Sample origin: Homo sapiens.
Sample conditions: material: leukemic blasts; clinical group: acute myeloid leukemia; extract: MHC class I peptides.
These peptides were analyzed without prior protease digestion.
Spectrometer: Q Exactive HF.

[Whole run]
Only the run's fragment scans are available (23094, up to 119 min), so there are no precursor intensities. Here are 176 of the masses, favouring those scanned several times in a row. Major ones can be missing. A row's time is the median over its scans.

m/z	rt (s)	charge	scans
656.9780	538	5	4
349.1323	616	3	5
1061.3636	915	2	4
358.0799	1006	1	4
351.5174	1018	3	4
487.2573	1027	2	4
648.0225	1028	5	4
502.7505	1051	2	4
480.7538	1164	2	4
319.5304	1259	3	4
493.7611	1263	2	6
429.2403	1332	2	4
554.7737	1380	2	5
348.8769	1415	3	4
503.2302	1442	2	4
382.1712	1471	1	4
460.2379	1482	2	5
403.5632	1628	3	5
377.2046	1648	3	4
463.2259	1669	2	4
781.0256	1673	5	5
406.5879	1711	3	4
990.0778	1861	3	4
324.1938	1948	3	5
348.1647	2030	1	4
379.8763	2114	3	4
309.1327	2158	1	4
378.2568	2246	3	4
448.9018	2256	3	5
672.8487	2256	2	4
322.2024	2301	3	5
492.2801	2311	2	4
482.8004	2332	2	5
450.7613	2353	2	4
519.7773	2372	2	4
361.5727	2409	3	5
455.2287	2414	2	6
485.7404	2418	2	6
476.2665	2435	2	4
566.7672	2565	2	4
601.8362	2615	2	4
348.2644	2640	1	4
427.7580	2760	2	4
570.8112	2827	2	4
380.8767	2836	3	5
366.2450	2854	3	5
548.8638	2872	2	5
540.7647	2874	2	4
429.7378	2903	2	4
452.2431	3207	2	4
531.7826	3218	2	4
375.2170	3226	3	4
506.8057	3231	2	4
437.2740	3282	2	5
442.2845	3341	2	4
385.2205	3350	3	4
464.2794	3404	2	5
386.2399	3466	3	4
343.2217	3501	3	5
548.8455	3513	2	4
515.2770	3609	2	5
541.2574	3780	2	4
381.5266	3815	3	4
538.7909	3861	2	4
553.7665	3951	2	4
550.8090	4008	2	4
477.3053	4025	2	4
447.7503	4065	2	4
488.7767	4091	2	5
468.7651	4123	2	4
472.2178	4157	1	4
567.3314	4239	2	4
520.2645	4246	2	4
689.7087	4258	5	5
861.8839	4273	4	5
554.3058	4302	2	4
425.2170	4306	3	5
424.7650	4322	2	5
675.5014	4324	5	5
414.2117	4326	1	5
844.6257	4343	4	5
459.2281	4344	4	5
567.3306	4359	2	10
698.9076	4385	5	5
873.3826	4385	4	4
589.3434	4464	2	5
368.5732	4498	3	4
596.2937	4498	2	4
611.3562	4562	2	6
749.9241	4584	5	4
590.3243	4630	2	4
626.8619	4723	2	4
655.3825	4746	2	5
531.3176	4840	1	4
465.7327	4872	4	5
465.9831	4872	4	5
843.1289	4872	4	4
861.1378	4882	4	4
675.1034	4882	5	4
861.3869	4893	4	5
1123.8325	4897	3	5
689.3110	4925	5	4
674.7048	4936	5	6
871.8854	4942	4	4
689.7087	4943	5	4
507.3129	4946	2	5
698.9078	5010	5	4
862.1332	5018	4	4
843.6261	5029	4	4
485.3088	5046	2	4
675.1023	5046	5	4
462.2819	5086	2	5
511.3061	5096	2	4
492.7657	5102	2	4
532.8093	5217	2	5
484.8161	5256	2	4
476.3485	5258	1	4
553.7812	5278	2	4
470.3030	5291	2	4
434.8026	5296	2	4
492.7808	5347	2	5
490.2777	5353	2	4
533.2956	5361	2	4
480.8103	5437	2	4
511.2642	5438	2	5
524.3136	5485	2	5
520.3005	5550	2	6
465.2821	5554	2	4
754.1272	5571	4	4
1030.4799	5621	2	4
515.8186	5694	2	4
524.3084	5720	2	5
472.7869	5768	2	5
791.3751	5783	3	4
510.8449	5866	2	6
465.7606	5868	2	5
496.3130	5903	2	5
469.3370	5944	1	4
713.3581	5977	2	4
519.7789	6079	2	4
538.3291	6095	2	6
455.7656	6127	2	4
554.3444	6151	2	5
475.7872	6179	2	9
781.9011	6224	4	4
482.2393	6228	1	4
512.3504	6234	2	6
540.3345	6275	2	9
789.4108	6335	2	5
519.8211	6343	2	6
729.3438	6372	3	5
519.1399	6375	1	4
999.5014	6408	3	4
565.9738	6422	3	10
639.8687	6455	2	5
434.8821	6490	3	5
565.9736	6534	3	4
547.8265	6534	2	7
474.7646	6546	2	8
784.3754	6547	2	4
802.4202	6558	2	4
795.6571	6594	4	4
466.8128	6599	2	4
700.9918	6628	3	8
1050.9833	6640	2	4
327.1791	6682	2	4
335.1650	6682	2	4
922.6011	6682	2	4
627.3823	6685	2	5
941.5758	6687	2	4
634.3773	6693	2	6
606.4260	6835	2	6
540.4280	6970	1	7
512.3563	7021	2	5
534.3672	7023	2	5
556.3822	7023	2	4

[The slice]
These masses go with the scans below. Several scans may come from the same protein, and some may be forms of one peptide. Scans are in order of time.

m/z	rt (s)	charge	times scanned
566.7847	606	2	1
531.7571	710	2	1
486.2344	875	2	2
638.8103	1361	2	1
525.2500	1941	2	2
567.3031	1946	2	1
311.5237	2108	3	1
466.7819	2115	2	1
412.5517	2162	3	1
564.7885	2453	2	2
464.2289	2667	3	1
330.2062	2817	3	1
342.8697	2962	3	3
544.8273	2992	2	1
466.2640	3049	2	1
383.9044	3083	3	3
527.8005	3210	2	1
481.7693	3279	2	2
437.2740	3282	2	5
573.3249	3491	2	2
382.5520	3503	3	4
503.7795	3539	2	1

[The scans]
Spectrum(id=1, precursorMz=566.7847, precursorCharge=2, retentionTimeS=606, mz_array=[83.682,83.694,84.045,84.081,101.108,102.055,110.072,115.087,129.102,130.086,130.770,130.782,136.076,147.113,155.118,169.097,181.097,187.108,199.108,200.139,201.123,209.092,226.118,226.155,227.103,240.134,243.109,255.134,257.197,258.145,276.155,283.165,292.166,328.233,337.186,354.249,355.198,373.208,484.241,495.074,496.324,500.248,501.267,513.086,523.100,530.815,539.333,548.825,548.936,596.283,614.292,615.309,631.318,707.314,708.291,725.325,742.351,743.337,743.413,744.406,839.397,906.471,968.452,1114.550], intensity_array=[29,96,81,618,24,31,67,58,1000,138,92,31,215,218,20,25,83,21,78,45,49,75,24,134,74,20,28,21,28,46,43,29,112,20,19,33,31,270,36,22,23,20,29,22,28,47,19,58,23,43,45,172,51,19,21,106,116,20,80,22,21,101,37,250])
Fragment ions: 147.113 y1 +K, 276.155 y2 +E, 373.208 y3 +P, 501.267 y4 +Q, 615.309 y5 +N, 906.471 y7 +YK, 227.103 b2 +EP, 129.102 y1-H2O, 130.086 y1-NH3, 258.145 y2-H2O, 355.198 y3-H2O, 484.241 y4-NH3, 209.092 b2-H2O, 500.248 b4-H2O, 614.292 b5-H2O, 742.351 b6-H2O, 743.337 b6-NH3, 839.397 b7-H2O, 968.452 b8-H2O, 102.055 a1, 199.108 a2, 631.318 internal-PYKNQ, 84.045 Imm-E-H2O, 84.081 Imm-K-NH3, 101.108 Imm-K, 136.076 Imm-Y
Leading candidate: EPYKNQPEK (confidence 99%)

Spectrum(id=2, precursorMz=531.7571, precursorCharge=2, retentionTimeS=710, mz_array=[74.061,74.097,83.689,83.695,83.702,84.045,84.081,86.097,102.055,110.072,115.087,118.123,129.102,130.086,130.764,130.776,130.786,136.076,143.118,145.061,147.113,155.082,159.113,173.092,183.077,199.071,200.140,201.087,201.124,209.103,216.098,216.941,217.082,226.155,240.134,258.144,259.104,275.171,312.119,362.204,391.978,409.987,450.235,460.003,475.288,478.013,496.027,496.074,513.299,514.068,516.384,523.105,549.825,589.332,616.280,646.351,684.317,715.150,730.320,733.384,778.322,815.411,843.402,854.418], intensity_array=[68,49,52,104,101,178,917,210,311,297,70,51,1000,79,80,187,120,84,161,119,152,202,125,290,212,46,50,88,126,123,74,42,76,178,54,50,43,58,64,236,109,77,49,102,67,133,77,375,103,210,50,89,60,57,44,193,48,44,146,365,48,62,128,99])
Fragment ions: 147.113 y1 +K, 275.171 y2 +Q, 362.204 y3 +S, 475.288 y4 +I, 589.332 y5 +N, 646.351 y6 +G, 733.384 y7 +S, 201.087 b2 +EA, 129.102 y1-H2O, 130.086 y1-NH3, 258.144 y2-NH3, 183.077 b2-H2O, 312.119 b3-H2O, 102.055 a1, 173.092 a2, 259.104 internal-SGN, 84.045 Imm-E-H2O, 84.081 Imm-K-NH3, 86.097 Imm-L/I
Leading candidate: EAESGNISQK (confidence 99%)

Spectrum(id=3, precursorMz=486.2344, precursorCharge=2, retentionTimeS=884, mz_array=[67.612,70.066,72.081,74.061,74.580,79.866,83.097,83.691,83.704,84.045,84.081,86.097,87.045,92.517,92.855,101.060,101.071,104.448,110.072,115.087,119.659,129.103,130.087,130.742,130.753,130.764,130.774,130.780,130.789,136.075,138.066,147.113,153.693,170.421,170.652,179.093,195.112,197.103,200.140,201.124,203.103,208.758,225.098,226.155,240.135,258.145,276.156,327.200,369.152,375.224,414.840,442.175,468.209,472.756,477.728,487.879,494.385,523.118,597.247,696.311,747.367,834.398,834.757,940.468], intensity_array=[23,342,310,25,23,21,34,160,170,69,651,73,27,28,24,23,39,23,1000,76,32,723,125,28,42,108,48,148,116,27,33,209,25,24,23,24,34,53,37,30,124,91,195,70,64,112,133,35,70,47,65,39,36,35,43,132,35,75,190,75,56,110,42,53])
Fragment ions: 147.113 y1 +K, 276.156 y2 +E, 375.224 y3 +V, 747.367 y7, 834.398 y8 +S, 225.098 b2 +HS, 369.152 b4 +SG, 597.247 b6 +PM, 696.311 b7 +V, 129.103 y1-H2O, 130.087 y1-NH3, 258.145 y2-H2O, 197.103 a2, 70.066 Imm-P, 72.081 Imm-V, 84.045 Imm-E-H2O, 84.081 Imm-K-NH3, 110.072 Imm-H
Leading candidate: HSSGPMVEK (confidence 99%)

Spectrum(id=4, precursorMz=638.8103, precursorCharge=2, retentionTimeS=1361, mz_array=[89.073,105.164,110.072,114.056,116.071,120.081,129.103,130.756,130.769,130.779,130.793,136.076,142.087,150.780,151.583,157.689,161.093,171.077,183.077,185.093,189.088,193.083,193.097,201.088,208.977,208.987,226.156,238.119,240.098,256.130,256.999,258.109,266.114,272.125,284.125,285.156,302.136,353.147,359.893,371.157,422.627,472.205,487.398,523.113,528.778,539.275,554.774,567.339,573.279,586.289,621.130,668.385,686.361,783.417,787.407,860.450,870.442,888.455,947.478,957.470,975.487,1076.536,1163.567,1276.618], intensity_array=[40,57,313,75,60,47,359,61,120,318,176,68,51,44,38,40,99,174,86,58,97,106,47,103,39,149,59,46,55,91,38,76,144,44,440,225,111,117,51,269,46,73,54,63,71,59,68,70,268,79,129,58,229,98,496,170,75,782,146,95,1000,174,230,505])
Fragment ions: 193.083 y2 +SS, 573.279 y5 +RSH, 686.361 y6 +I, 787.407 y7 +T, 888.455 y8 +T, 975.487 y9 +S, 1076.536 y10 +T, 1163.567 y11 +S, 114.056 b1 +[+42.0106]-A, 201.088 b2 +S, 302.136 b3 +T, 860.450 b8, 947.478 b9 +S, 586.289 b11 2+ +HS, 870.442 y8-H2O, 957.470 y9-H2O, 183.077 b2-H2O, 284.125 b3-H2O, 371.157 b4-H2O, 472.205 b5-H2O, 1276.618 precursor, 161.093 internal-ST-CO, 171.077 internal-ST-H2O, 189.088 internal-ST, 110.072 Imm-H
Leading candidate: [+42.0106]-ASTSTTIRSHSS (confidence 99%)

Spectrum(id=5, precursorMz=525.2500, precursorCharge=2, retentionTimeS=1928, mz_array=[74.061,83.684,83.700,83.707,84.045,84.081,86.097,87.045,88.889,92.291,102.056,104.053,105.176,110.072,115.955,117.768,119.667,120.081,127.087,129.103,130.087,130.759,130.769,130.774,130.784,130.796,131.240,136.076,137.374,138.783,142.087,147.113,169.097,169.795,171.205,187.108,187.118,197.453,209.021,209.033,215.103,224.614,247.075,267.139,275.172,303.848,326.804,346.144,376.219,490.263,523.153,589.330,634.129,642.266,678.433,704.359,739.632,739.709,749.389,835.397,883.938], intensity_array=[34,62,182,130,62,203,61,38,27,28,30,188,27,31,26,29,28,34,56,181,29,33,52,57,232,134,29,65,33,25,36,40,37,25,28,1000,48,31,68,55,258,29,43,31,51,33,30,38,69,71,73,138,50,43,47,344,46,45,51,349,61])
Fragment ions: 147.113 y1 +K, 275.172 y2 +Q, 376.219 y3 +T, 490.263 y4 +N, 589.330 y5 +V, 704.359 y6 +D, 835.397 y7 +M, 215.103 b2 +DV, 346.144 b3 +M, 129.103 y1-H2O, 130.087 y1-NH3, 187.108 a2, 247.075 internal-MD, 74.061 Imm-T, 84.045 Imm-Q-NH3, 84.081 Imm-K-NH3, 104.053 Imm-M
Leading candidate: DVMDVNTQK (confidence 99%)

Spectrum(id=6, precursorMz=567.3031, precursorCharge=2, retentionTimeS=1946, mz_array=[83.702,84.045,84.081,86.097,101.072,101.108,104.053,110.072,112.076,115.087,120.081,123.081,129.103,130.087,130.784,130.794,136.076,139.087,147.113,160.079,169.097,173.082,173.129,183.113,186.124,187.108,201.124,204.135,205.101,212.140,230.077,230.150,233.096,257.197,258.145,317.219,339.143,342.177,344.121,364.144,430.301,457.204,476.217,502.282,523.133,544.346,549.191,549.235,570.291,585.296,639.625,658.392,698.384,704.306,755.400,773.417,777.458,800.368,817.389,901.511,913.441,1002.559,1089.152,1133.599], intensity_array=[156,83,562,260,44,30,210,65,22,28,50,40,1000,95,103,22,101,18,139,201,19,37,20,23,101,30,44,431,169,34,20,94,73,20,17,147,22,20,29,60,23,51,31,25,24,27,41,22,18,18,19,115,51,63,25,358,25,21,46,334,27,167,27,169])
Fragment ions: 147.113 y1 +K, 204.135 y2 +G, 317.219 y3 +L, 430.301 y4 +L, 544.346 y5 +N, 658.392 y6 +N, 773.417 y7 +D, 901.511 y8 +K, 1002.559 y9 +T, 233.096 b2 +MT, 476.217 b4 +KD, 704.306 b6 +NN, 817.389 b7 +L, 129.103 y1-H2O, 130.087 y1-NH3, 186.124 y2-H2O, 187.108 y2-NH3, 755.400 y7-H2O, 800.368 b7-NH3, 913.441 b8-NH3, 205.101 a2, 1133.599 precursor, 212.140 internal-TK-H2O, 230.077 internal-DN, 230.150 internal-TK, 342.177 internal-NNL, 344.121 internal-DNN, 457.204 internal-DNNL, 84.081 Imm-K-NH3, 86.097 Imm-L/I, 101.108 Imm-K, 104.053 Imm-M
Leading candidate: MTKDNNLLGK (confidence 99%)

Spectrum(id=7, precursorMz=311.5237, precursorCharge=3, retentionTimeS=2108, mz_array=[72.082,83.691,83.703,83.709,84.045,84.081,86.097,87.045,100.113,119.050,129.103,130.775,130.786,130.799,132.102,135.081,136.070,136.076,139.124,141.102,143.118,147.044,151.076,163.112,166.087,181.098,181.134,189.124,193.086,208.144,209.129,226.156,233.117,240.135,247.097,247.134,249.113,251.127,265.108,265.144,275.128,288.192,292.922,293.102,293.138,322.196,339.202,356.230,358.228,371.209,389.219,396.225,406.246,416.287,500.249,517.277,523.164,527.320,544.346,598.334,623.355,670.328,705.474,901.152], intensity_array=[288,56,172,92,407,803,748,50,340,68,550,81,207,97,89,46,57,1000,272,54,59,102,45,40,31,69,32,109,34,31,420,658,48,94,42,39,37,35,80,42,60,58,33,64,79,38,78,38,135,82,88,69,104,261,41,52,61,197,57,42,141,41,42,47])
Fragment ions: 132.102 y1 +L, 189.124 y2 +G, 288.192 y3 +V, 416.287 y4 +K, 544.346 y5 +Q, 226.156 b2 +KP, 389.219 b3 +Y, 517.277 b4 +Q, 527.320 y5-NH3, 208.144 b2-H2O, 209.129 b2-NH3, 371.209 b3-H2O, 500.249 b4-NH3, 356.230 internal-QKV, 72.082 Imm-V, 84.045 Imm-Q-NH3, 84.081 Imm-K-NH3, 86.097 Imm-L/I, 136.076 Imm-Y
Leading candidate: KPYQKVGL (confidence 99%)

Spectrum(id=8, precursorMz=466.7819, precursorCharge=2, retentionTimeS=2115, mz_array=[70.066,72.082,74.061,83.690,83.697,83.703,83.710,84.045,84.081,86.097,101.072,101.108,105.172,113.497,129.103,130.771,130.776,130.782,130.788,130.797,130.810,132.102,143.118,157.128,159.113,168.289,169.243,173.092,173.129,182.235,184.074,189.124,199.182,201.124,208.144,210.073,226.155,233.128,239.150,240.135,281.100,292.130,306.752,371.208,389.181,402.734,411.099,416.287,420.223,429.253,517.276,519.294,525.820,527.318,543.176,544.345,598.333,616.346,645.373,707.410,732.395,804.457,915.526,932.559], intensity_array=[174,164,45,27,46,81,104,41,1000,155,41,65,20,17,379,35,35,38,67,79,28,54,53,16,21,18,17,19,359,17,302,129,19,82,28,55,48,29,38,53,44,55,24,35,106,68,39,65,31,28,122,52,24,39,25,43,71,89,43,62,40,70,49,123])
Same neutral mass as scan 7, in a different charge state and at about the same time. The peaks in common include scan 7's b2, b4, y1, y2, y4 and y5.
Fragment ions: 132.102 y1 +L, 189.124 y2 +G, 416.287 y4 +KV, 544.345 y5 +Q, 707.410 y6 +Y, 804.457 y7 +P, 402.734 y7 2+, 226.155 b2 +KP, 517.276 b4 +YQ, 645.373 b5 +K, 527.318 y5-NH3, 208.144 b2-H2O, 371.208 b3-H2O, 101.108 a1, 932.559 precursor, 389.181 internal-PYQ, 420.223 internal-YQK, 519.294 internal-YQKV, 616.346 internal-PYQKV, 70.066 Imm-P, 72.082 Imm-V, 84.045 Imm-Q-NH3, 84.081 Imm-K-NH3, 86.097 Imm-L/I, 101.072 Imm-Q
Leading candidate: KPYQKVGL (confidence 99%)

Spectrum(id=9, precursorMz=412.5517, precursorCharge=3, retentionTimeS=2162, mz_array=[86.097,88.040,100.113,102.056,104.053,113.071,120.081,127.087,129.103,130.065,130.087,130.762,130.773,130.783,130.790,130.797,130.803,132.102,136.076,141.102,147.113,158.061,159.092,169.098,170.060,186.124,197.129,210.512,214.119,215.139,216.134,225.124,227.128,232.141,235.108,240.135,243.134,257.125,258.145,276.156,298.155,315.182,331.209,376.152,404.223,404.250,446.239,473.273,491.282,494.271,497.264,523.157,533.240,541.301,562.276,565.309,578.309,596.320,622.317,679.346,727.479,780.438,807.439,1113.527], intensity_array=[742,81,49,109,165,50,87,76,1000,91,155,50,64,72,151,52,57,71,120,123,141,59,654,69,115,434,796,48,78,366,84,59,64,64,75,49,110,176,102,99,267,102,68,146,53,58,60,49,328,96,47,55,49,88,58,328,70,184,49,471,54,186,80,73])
Fragment ions: 147.113 y1 +K, 276.156 y2 +E, 404.250 y3 +K, 491.282 y4 +S, 622.317 y5 +M, 679.346 y6 +G, 807.439 y7 +K, 404.223 y7 2+, 497.264 y8 2+ +W, 243.134 b2 +EI, 129.103 y1-H2O, 130.087 y1-NH3, 258.145 y2-H2O, 473.273 y4-H2O, 225.124 b2-H2O, 596.320 b5-H2O, 102.056 a1, 215.139 a2, 186.124 internal-KG, 216.134 internal-SK, 315.182 internal-WK, 86.097 Imm-L/I, 104.053 Imm-M, 159.092 Imm-W
Leading candidate: EIWKGMSKEK (confidence 99%)

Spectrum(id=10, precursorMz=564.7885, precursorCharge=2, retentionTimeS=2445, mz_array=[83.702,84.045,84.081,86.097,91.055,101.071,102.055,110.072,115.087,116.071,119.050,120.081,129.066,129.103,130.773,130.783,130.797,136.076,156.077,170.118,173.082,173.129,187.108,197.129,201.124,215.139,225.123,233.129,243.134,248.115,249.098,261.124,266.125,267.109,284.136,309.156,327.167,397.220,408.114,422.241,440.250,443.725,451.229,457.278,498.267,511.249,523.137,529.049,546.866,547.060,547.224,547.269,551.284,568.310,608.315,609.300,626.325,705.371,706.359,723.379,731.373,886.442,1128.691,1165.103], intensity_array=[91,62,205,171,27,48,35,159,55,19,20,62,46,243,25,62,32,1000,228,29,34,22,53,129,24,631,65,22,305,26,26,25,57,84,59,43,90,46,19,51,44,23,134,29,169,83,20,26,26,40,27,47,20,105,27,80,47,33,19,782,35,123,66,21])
Fragment ions: 156.077 y1 +H, 284.136 y2 +Q, 397.220 y3 +I, 498.267 y4 +T, 626.325 y5 +Q, 723.379 y6 +P, 886.442 y7 +Y, 443.725 y7 2+, 243.134 b2 +EI, 266.125 y2-H2O, 267.109 y2-NH3, 608.315 y5-H2O, 609.300 y5-NH3, 705.371 y6-H2O, 706.359 y6-NH3, 225.123 b2-H2O, 102.055 a1, 215.139 a2, 233.129 internal-YP-CO, 261.124 internal-YP, 309.156 internal-PQT-H2O, 327.167 internal-PQT, 440.250 internal-PQTI, 568.310 internal-PQTIQ, 84.045 Imm-E-H2O, 86.097 Imm-L/I, 101.071 Imm-Q, 110.072 Imm-H, 136.076 Imm-Y
Leading candidate: EIYPQTIQH (confidence 99%)

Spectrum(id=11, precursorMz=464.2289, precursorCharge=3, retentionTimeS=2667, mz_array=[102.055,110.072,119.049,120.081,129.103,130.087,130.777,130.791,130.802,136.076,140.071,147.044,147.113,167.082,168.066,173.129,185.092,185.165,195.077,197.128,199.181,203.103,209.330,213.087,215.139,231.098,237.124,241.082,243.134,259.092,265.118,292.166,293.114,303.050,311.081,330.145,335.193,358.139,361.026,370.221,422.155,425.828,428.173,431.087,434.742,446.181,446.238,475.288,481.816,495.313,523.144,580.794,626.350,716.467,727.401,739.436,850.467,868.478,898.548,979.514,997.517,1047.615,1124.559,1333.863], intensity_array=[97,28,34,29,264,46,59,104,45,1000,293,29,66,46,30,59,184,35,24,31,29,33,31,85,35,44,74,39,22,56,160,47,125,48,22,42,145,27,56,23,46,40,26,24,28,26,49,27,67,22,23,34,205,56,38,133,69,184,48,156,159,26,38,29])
Fragment ions: 147.113 y1 +K, 335.193 y3 +ST, 626.350 y5 +YK, 739.436 y6 +I, 370.221 y6 2+, 868.478 y7 +E, 434.742 y7 2+, 997.517 y8 +E, 580.794 y9 2+ +Y, 231.098 b2 +ET, 129.103 y1-H2O, 130.087 y1-NH3, 850.467 y7-H2O, 979.514 y8-H2O, 213.087 b2-H2O, 102.055 a1, 203.103 a2, 215.139 internal-EI-CO, 237.124 internal-TY-CO, 241.082 internal-EE-H2O, 243.134 internal-EI, 259.092 internal-EE, 265.118 internal-TY, 292.166 internal-YK, 293.114 internal-YE, 422.155 internal-YEE, 136.076 Imm-Y
Leading candidate: ETYEEIYKSTK (confidence 99%)

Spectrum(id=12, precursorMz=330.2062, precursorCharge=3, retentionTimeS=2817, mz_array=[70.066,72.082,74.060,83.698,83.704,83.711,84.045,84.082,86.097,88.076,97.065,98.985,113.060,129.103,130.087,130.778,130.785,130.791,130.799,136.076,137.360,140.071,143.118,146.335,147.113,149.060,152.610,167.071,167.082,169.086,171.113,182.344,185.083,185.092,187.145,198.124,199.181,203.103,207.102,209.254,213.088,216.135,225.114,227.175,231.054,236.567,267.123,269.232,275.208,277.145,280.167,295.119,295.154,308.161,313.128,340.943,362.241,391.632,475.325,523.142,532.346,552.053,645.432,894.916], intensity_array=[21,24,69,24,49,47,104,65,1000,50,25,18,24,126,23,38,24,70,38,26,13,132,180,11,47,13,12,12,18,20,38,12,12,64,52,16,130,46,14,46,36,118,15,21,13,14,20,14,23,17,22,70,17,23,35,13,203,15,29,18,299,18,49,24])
Fragment ions: 147.113 y1 +K, 74.060 y1 2+, 275.208 y2 +K, 362.241 y3 +S, 475.325 y4 +I, 532.346 y5 +G, 645.432 y6 +L, 129.103 y1-H2O, 130.087 y1-NH3, 213.088 b2-H2O, 203.103 a2, 143.118 internal-LG-CO, 171.113 internal-LG, 198.124 internal-SK-H2O, 199.181 internal-LL-CO, 216.135 internal-SK, 227.175 internal-LL, 84.045 Imm-E-H2O, 84.082 Imm-K-NH3, 86.097 Imm-L/I
Leading candidate: ETLLGISKK (confidence 99%)

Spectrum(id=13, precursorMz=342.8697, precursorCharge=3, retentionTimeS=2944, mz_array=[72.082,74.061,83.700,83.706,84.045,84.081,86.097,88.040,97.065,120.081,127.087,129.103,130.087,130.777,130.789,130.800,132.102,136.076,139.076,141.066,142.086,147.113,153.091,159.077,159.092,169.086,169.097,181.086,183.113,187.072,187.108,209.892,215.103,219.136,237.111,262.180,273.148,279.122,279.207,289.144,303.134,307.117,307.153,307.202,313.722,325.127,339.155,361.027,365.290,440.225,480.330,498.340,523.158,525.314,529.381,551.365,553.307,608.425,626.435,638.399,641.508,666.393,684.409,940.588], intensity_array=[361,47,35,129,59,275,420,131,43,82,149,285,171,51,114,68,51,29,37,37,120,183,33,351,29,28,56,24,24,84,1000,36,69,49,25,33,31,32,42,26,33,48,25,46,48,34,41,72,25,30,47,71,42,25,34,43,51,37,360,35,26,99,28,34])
Fragment ions: 147.113 y1 +K, 74.061 y1 2+, 529.381 y4 +RLL, 626.435 y5 +P, 313.722 y5 2+, 215.103 b2 +DV, 129.103 y1-H2O, 130.087 y1-NH3, 88.040 a1, 187.108 a2, 159.077 internal-DA-CO, 169.097 internal-AP, 187.072 internal-DA, 440.225 internal-DAPR, 480.330 internal-PRLL, 72.082 Imm-V, 84.081 Imm-K-NH3, 86.097 Imm-L/I
Leading candidate: DVDAPRLLK (confidence 95%)

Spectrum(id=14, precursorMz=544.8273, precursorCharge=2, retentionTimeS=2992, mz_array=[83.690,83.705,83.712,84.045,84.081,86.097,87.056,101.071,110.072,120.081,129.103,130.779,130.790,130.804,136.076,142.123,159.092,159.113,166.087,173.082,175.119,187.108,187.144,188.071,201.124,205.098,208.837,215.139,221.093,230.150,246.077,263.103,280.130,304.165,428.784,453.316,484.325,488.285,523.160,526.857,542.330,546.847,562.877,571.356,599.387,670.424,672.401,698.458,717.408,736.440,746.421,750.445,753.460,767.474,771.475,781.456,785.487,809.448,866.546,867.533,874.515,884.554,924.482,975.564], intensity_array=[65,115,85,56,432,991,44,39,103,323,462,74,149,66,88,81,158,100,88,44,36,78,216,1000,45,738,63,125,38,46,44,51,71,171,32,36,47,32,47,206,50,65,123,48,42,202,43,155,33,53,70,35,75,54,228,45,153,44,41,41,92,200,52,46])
Fragment ions: 205.098 y1 +W, 304.165 y2 +V, 746.421 y6, 874.515 y7 +K, 975.564 y8 +T, 488.285 y8 2+, 215.139 b2 +IT, 599.387 b5 +KKQ, 698.458 b6 +V, 785.487 b7 +S, 884.554 b8 +V, 453.316 b4-H2O, 767.474 b7-H2O, 866.546 b8-H2O, 867.533 b8-NH3, 187.144 a2, 484.325 internal-KKQV, 84.045 Imm-Q-NH3, 84.081 Imm-K-NH3, 86.097 Imm-L/I, 101.071 Imm-Q, 159.092 Imm-W
Leading candidate: ITKKQVSVW (confidence 99%)

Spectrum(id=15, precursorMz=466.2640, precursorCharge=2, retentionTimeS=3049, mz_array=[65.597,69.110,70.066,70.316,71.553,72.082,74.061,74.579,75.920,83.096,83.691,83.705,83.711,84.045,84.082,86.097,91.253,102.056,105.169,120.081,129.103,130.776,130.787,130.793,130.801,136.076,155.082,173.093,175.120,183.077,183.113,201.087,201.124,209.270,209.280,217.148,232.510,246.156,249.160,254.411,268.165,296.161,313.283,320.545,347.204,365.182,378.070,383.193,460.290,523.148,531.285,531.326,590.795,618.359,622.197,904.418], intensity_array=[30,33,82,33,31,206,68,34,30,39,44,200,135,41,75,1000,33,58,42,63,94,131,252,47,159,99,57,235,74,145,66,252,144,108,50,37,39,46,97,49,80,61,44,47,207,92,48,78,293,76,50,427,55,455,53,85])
Fragment ions: 175.120 y1 +R, 246.156 y2 +A, 347.204 y3 +T, 460.290 y4 +L, 531.326 y5 +A, 618.359 y6 +S, 201.087 b2 +EA, 183.077 b2-H2O, 296.161 b3-H2O, 383.193 b4-H2O, 102.056 a1, 173.093 a2, 183.113 internal-LS-H2O, 201.124 internal-LS, 74.061 Imm-T, 84.045 Imm-E-H2O, 86.097 Imm-L/I
Leading candidate: EALSALTAR (confidence 99%)

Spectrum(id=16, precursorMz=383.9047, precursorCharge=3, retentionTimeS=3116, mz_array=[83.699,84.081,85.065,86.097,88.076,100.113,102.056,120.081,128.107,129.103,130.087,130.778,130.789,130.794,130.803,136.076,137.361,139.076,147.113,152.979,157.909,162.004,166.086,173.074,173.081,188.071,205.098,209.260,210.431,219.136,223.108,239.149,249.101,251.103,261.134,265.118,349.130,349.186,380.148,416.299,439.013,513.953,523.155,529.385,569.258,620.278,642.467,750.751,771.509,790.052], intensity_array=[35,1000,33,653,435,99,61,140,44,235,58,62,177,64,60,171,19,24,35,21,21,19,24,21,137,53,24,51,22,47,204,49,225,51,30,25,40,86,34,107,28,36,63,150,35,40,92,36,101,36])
Fragment ions: 416.299 y3 +RKI, 529.385 y4 +I, 642.467 y5 +L, 771.509 y6 +E, 380.148 internal-SYE, 84.081 Imm-K-NH3, 86.097 Imm-L/I, 102.056 Imm-E, 136.076 Imm-Y
Leading candidate: KSYELIRKI (confidence 90%)

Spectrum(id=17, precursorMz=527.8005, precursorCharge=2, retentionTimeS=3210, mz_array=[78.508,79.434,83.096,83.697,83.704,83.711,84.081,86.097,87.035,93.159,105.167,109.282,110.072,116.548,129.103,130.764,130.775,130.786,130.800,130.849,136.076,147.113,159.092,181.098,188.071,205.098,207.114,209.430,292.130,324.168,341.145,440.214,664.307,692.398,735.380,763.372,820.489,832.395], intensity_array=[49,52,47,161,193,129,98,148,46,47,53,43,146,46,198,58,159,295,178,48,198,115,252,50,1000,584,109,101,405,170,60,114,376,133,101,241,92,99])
Fragment ions: none
Leading candidate: no reliable match

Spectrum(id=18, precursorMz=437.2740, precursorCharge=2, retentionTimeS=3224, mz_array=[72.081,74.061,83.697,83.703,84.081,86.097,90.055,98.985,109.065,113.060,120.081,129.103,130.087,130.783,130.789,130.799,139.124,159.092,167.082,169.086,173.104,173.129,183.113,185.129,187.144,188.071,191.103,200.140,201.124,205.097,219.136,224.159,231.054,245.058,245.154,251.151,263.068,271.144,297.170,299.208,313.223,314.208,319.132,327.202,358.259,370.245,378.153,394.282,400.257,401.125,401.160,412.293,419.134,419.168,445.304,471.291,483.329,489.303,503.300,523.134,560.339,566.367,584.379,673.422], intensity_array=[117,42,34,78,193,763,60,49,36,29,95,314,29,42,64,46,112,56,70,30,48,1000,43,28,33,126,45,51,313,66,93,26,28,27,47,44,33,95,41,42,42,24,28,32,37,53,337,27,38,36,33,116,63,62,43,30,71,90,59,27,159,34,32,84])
Fragment ions: 90.055 y1 +A, 191.103 y2 +T, 489.303 y5 +KVA, 245.154 y5 2+, 560.339 y6 +A, 673.422 y7 +I, 201.124 b2 +SL, 314.208 b3 +I, 471.291 y5-H2O, 183.113 b2-H2O, 173.129 a2, 185.129 internal-IA, 200.140 internal-AK, 299.208 internal-AKV, 313.223 internal-IAK, 370.245 internal-AKVA, 400.257 internal-KVAT, 412.293 internal-IAKV, 72.081 Imm-V, 74.061 Imm-T, 84.081 Imm-K-NH3, 86.097 Imm-L/I
Leading candidate: SLIAKVATA (confidence 40%) / ISIAKAGIT (confidence 35%) / anything else (confidence 25%)

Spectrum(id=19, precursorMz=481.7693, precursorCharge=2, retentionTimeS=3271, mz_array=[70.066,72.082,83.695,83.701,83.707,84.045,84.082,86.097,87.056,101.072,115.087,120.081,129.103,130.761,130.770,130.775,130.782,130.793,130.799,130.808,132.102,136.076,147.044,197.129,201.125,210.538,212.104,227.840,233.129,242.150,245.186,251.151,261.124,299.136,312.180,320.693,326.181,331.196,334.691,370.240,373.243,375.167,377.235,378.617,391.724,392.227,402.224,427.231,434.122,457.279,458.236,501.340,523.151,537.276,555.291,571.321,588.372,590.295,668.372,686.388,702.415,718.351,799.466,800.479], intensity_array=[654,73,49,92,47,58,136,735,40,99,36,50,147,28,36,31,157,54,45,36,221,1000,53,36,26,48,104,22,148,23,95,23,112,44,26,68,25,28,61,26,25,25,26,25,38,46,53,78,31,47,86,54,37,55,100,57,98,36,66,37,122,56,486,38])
Fragment ions: 132.102 y1 +L, 245.186 y2 +L, 373.243 y3 +Q, 501.340 y4 +K, 588.372 y5 +S, 702.415 y6 +N, 799.466 y7 +P, 261.124 b2 +YP, 375.167 b3 +N, 590.295 b5 +SK, 718.351 b6 +Q, 391.724 y7-NH3 2+, 233.129 a2, 212.104 internal-PN, 242.150 internal-QL, 299.136 internal-PNS, 427.231 internal-PNSK, 457.279 internal-SKQL, 458.236 internal-NSKQ, 555.291 internal-PNSKQ, 668.372 internal-PNSKQL, 70.066 Imm-P, 84.045 Imm-Q-NH3, 84.082 Imm-K-NH3, 86.097 Imm-L/I, 87.056 Imm-N, 101.072 Imm-Q, 136.076 Imm-Y
Leading candidate: YPNSKQLL (confidence 99%)

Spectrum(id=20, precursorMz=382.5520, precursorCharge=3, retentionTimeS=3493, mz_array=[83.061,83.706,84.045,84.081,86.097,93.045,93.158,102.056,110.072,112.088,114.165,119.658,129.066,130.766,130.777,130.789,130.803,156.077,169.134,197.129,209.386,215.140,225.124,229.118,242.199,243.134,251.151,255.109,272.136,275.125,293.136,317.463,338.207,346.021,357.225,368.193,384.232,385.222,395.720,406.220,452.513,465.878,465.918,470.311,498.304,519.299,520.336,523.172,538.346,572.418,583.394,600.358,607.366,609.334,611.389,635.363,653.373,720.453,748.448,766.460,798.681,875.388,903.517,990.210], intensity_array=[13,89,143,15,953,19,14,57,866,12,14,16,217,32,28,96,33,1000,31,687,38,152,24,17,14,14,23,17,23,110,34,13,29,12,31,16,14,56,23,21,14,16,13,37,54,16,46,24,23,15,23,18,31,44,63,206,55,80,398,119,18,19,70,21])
Fragment ions: 156.077 y1 +H, 293.136 y2 +H, 406.220 y3 +I, 519.299 y4 +I, 338.207 y5 2+ +R, 395.720 y6 2+ +D, 903.517 y7 +L, 243.134 b2 +EI, 275.125 y2-H2O, 225.124 b2-H2O, 609.334 b5-H2O, 102.056 a1, 215.140 a2, 229.118 internal-LD, 251.151 internal-IH, 272.136 internal-DR, 385.222 internal-LDR, 498.304 internal-ILDR, 520.336 internal-RIIH, 84.045 Imm-E-H2O, 86.097 Imm-L/I, 110.072 Imm-H, 112.088 Imm-R-NH3
Leading candidate: EILDRIIHH (confidence 99%)

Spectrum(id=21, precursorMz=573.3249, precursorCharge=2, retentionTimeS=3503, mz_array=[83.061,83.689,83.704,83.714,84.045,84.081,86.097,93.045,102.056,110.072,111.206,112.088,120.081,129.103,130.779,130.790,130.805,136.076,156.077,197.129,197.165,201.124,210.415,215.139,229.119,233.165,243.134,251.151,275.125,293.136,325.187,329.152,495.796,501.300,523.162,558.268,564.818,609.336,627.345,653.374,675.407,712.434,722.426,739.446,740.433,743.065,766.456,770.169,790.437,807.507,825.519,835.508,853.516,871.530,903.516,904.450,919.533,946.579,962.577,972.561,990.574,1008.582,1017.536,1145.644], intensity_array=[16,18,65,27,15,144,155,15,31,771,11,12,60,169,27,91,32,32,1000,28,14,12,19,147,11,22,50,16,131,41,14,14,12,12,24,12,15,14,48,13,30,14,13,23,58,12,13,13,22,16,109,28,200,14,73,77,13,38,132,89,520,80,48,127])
The same neutral mass as scan 20, at another charge and at about the same time. The peaks in common include scan 20's b2, y1, y2 and y7.
Fragment ions: 156.077 y1 +H, 293.136 y2 +H, 675.407 y5 +RII, 790.437 y6 +D, 903.516 y7 +L, 243.134 b2 +EI, 627.345 b5 +LDR, 740.433 b6 +I, 853.516 b7 +I, 990.574 b8 +H, 495.796 b8 2+, 275.125 y2-H2O, 609.336 b5-H2O, 722.426 b6-H2O, 835.508 b7-H2O, 972.561 b8-H2O, 102.056 a1, 215.139 a2, 712.434 a6, 825.519 a7, 962.577 a8, 564.818 precursor-NH3 2+, 1145.644 precursor, 201.124 internal-LD-CO, 229.119 internal-LD, 251.151 internal-IH, 84.045 Imm-E-H2O, 86.097 Imm-L/I, 110.072 Imm-H, 112.088 Imm-R-NH3
Leading candidate: EILDRIIHH (confidence 99%)

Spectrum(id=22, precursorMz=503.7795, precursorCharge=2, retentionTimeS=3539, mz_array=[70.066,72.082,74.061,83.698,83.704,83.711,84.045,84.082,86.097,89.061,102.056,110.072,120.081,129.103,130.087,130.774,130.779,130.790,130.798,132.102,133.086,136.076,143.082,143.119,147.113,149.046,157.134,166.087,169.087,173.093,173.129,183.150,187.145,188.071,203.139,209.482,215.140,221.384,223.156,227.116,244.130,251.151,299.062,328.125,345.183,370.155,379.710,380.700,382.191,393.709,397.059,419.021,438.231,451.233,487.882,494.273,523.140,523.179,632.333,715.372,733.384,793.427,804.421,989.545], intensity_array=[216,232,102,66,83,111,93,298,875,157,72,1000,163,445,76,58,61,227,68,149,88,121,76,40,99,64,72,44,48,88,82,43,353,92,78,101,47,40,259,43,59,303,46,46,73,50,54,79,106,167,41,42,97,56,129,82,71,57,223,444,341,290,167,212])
Fragment ions: 132.102 y1 +L, 203.139 y2 +A, 251.151 b2 +HL, 382.191 b3 +M, 632.333 b5 +LH, 733.384 b6 +T, 804.421 b7 +A, 438.231 b8 2+ +A, 494.273 y5-H2O, 715.372 b6-H2O, 393.709 b7-H2O 2+, 223.156 a2, 143.082 internal-AA, 173.093 internal-TA, 244.130 internal-TAA, 74.061 Imm-T, 86.097 Imm-L/I, 110.072 Imm-H
Leading candidate: HLMLHTAAL (confidence 99%)

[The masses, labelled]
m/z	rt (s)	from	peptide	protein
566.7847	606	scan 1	EPYKNQPEK	YTHDC1
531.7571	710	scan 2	EAESGNISQK	PCM1
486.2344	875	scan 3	HSSGPMVEK	FUNDC1
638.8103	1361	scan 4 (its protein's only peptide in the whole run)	[+42.0106]-ASTSTTIRSHSS	KRT6A (or a close relative), a contaminant (rests on one peptide)
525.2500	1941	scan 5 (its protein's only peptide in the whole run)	DVMDVNTQK	KDM2B (or a close relative) (rests on one peptide)
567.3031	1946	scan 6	MTKDNNLLGK	HSPA8 (or a close relative)
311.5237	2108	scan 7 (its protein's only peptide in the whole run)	KPYQKVGL	SMARCAD1 (rests on one peptide)
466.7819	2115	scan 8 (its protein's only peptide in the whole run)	KPYQKVGL	SMARCAD1 (rests on one peptide)
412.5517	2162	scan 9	EIWKGMSKEK	SSRP1
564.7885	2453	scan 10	EIYPQTIQH	COPB2
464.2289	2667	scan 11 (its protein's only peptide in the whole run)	ETYEEIYKSTK	LSM3 (rests on one peptide)
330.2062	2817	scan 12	ETLLGISKK	NEPRO
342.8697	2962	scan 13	DVDAPRLLK	SEC14L1
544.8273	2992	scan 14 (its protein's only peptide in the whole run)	ITKKQVSVW	ALAS1 (rests on one peptide)
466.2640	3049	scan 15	EALSALTAR	RPN2
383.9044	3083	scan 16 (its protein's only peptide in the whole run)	KSYELIRKI	ITPK1 (rests on one peptide)
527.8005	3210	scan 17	not assigned	-
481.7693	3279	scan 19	YPNSKQLL	NEPRO
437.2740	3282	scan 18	SLIAKVATA (only a guess)	CCT6A (or a close relative), if the peptide is right
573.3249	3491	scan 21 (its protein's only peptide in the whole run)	EILDRIIHH	SULT1B1 (rests on one peptide)
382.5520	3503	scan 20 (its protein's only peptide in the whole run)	EILDRIIHH	SULT1B1 (rests on one peptide)
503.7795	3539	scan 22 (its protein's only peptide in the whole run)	HLMLHTAAL	PHC3 (rests on one peptide)

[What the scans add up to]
- Scans 12 and 19: 2 peptides of Nucleolus and neural progenitor protein (NEPRO, Q6NW34). These scans cover residues 271-279 and 500-507 of its 567 residues.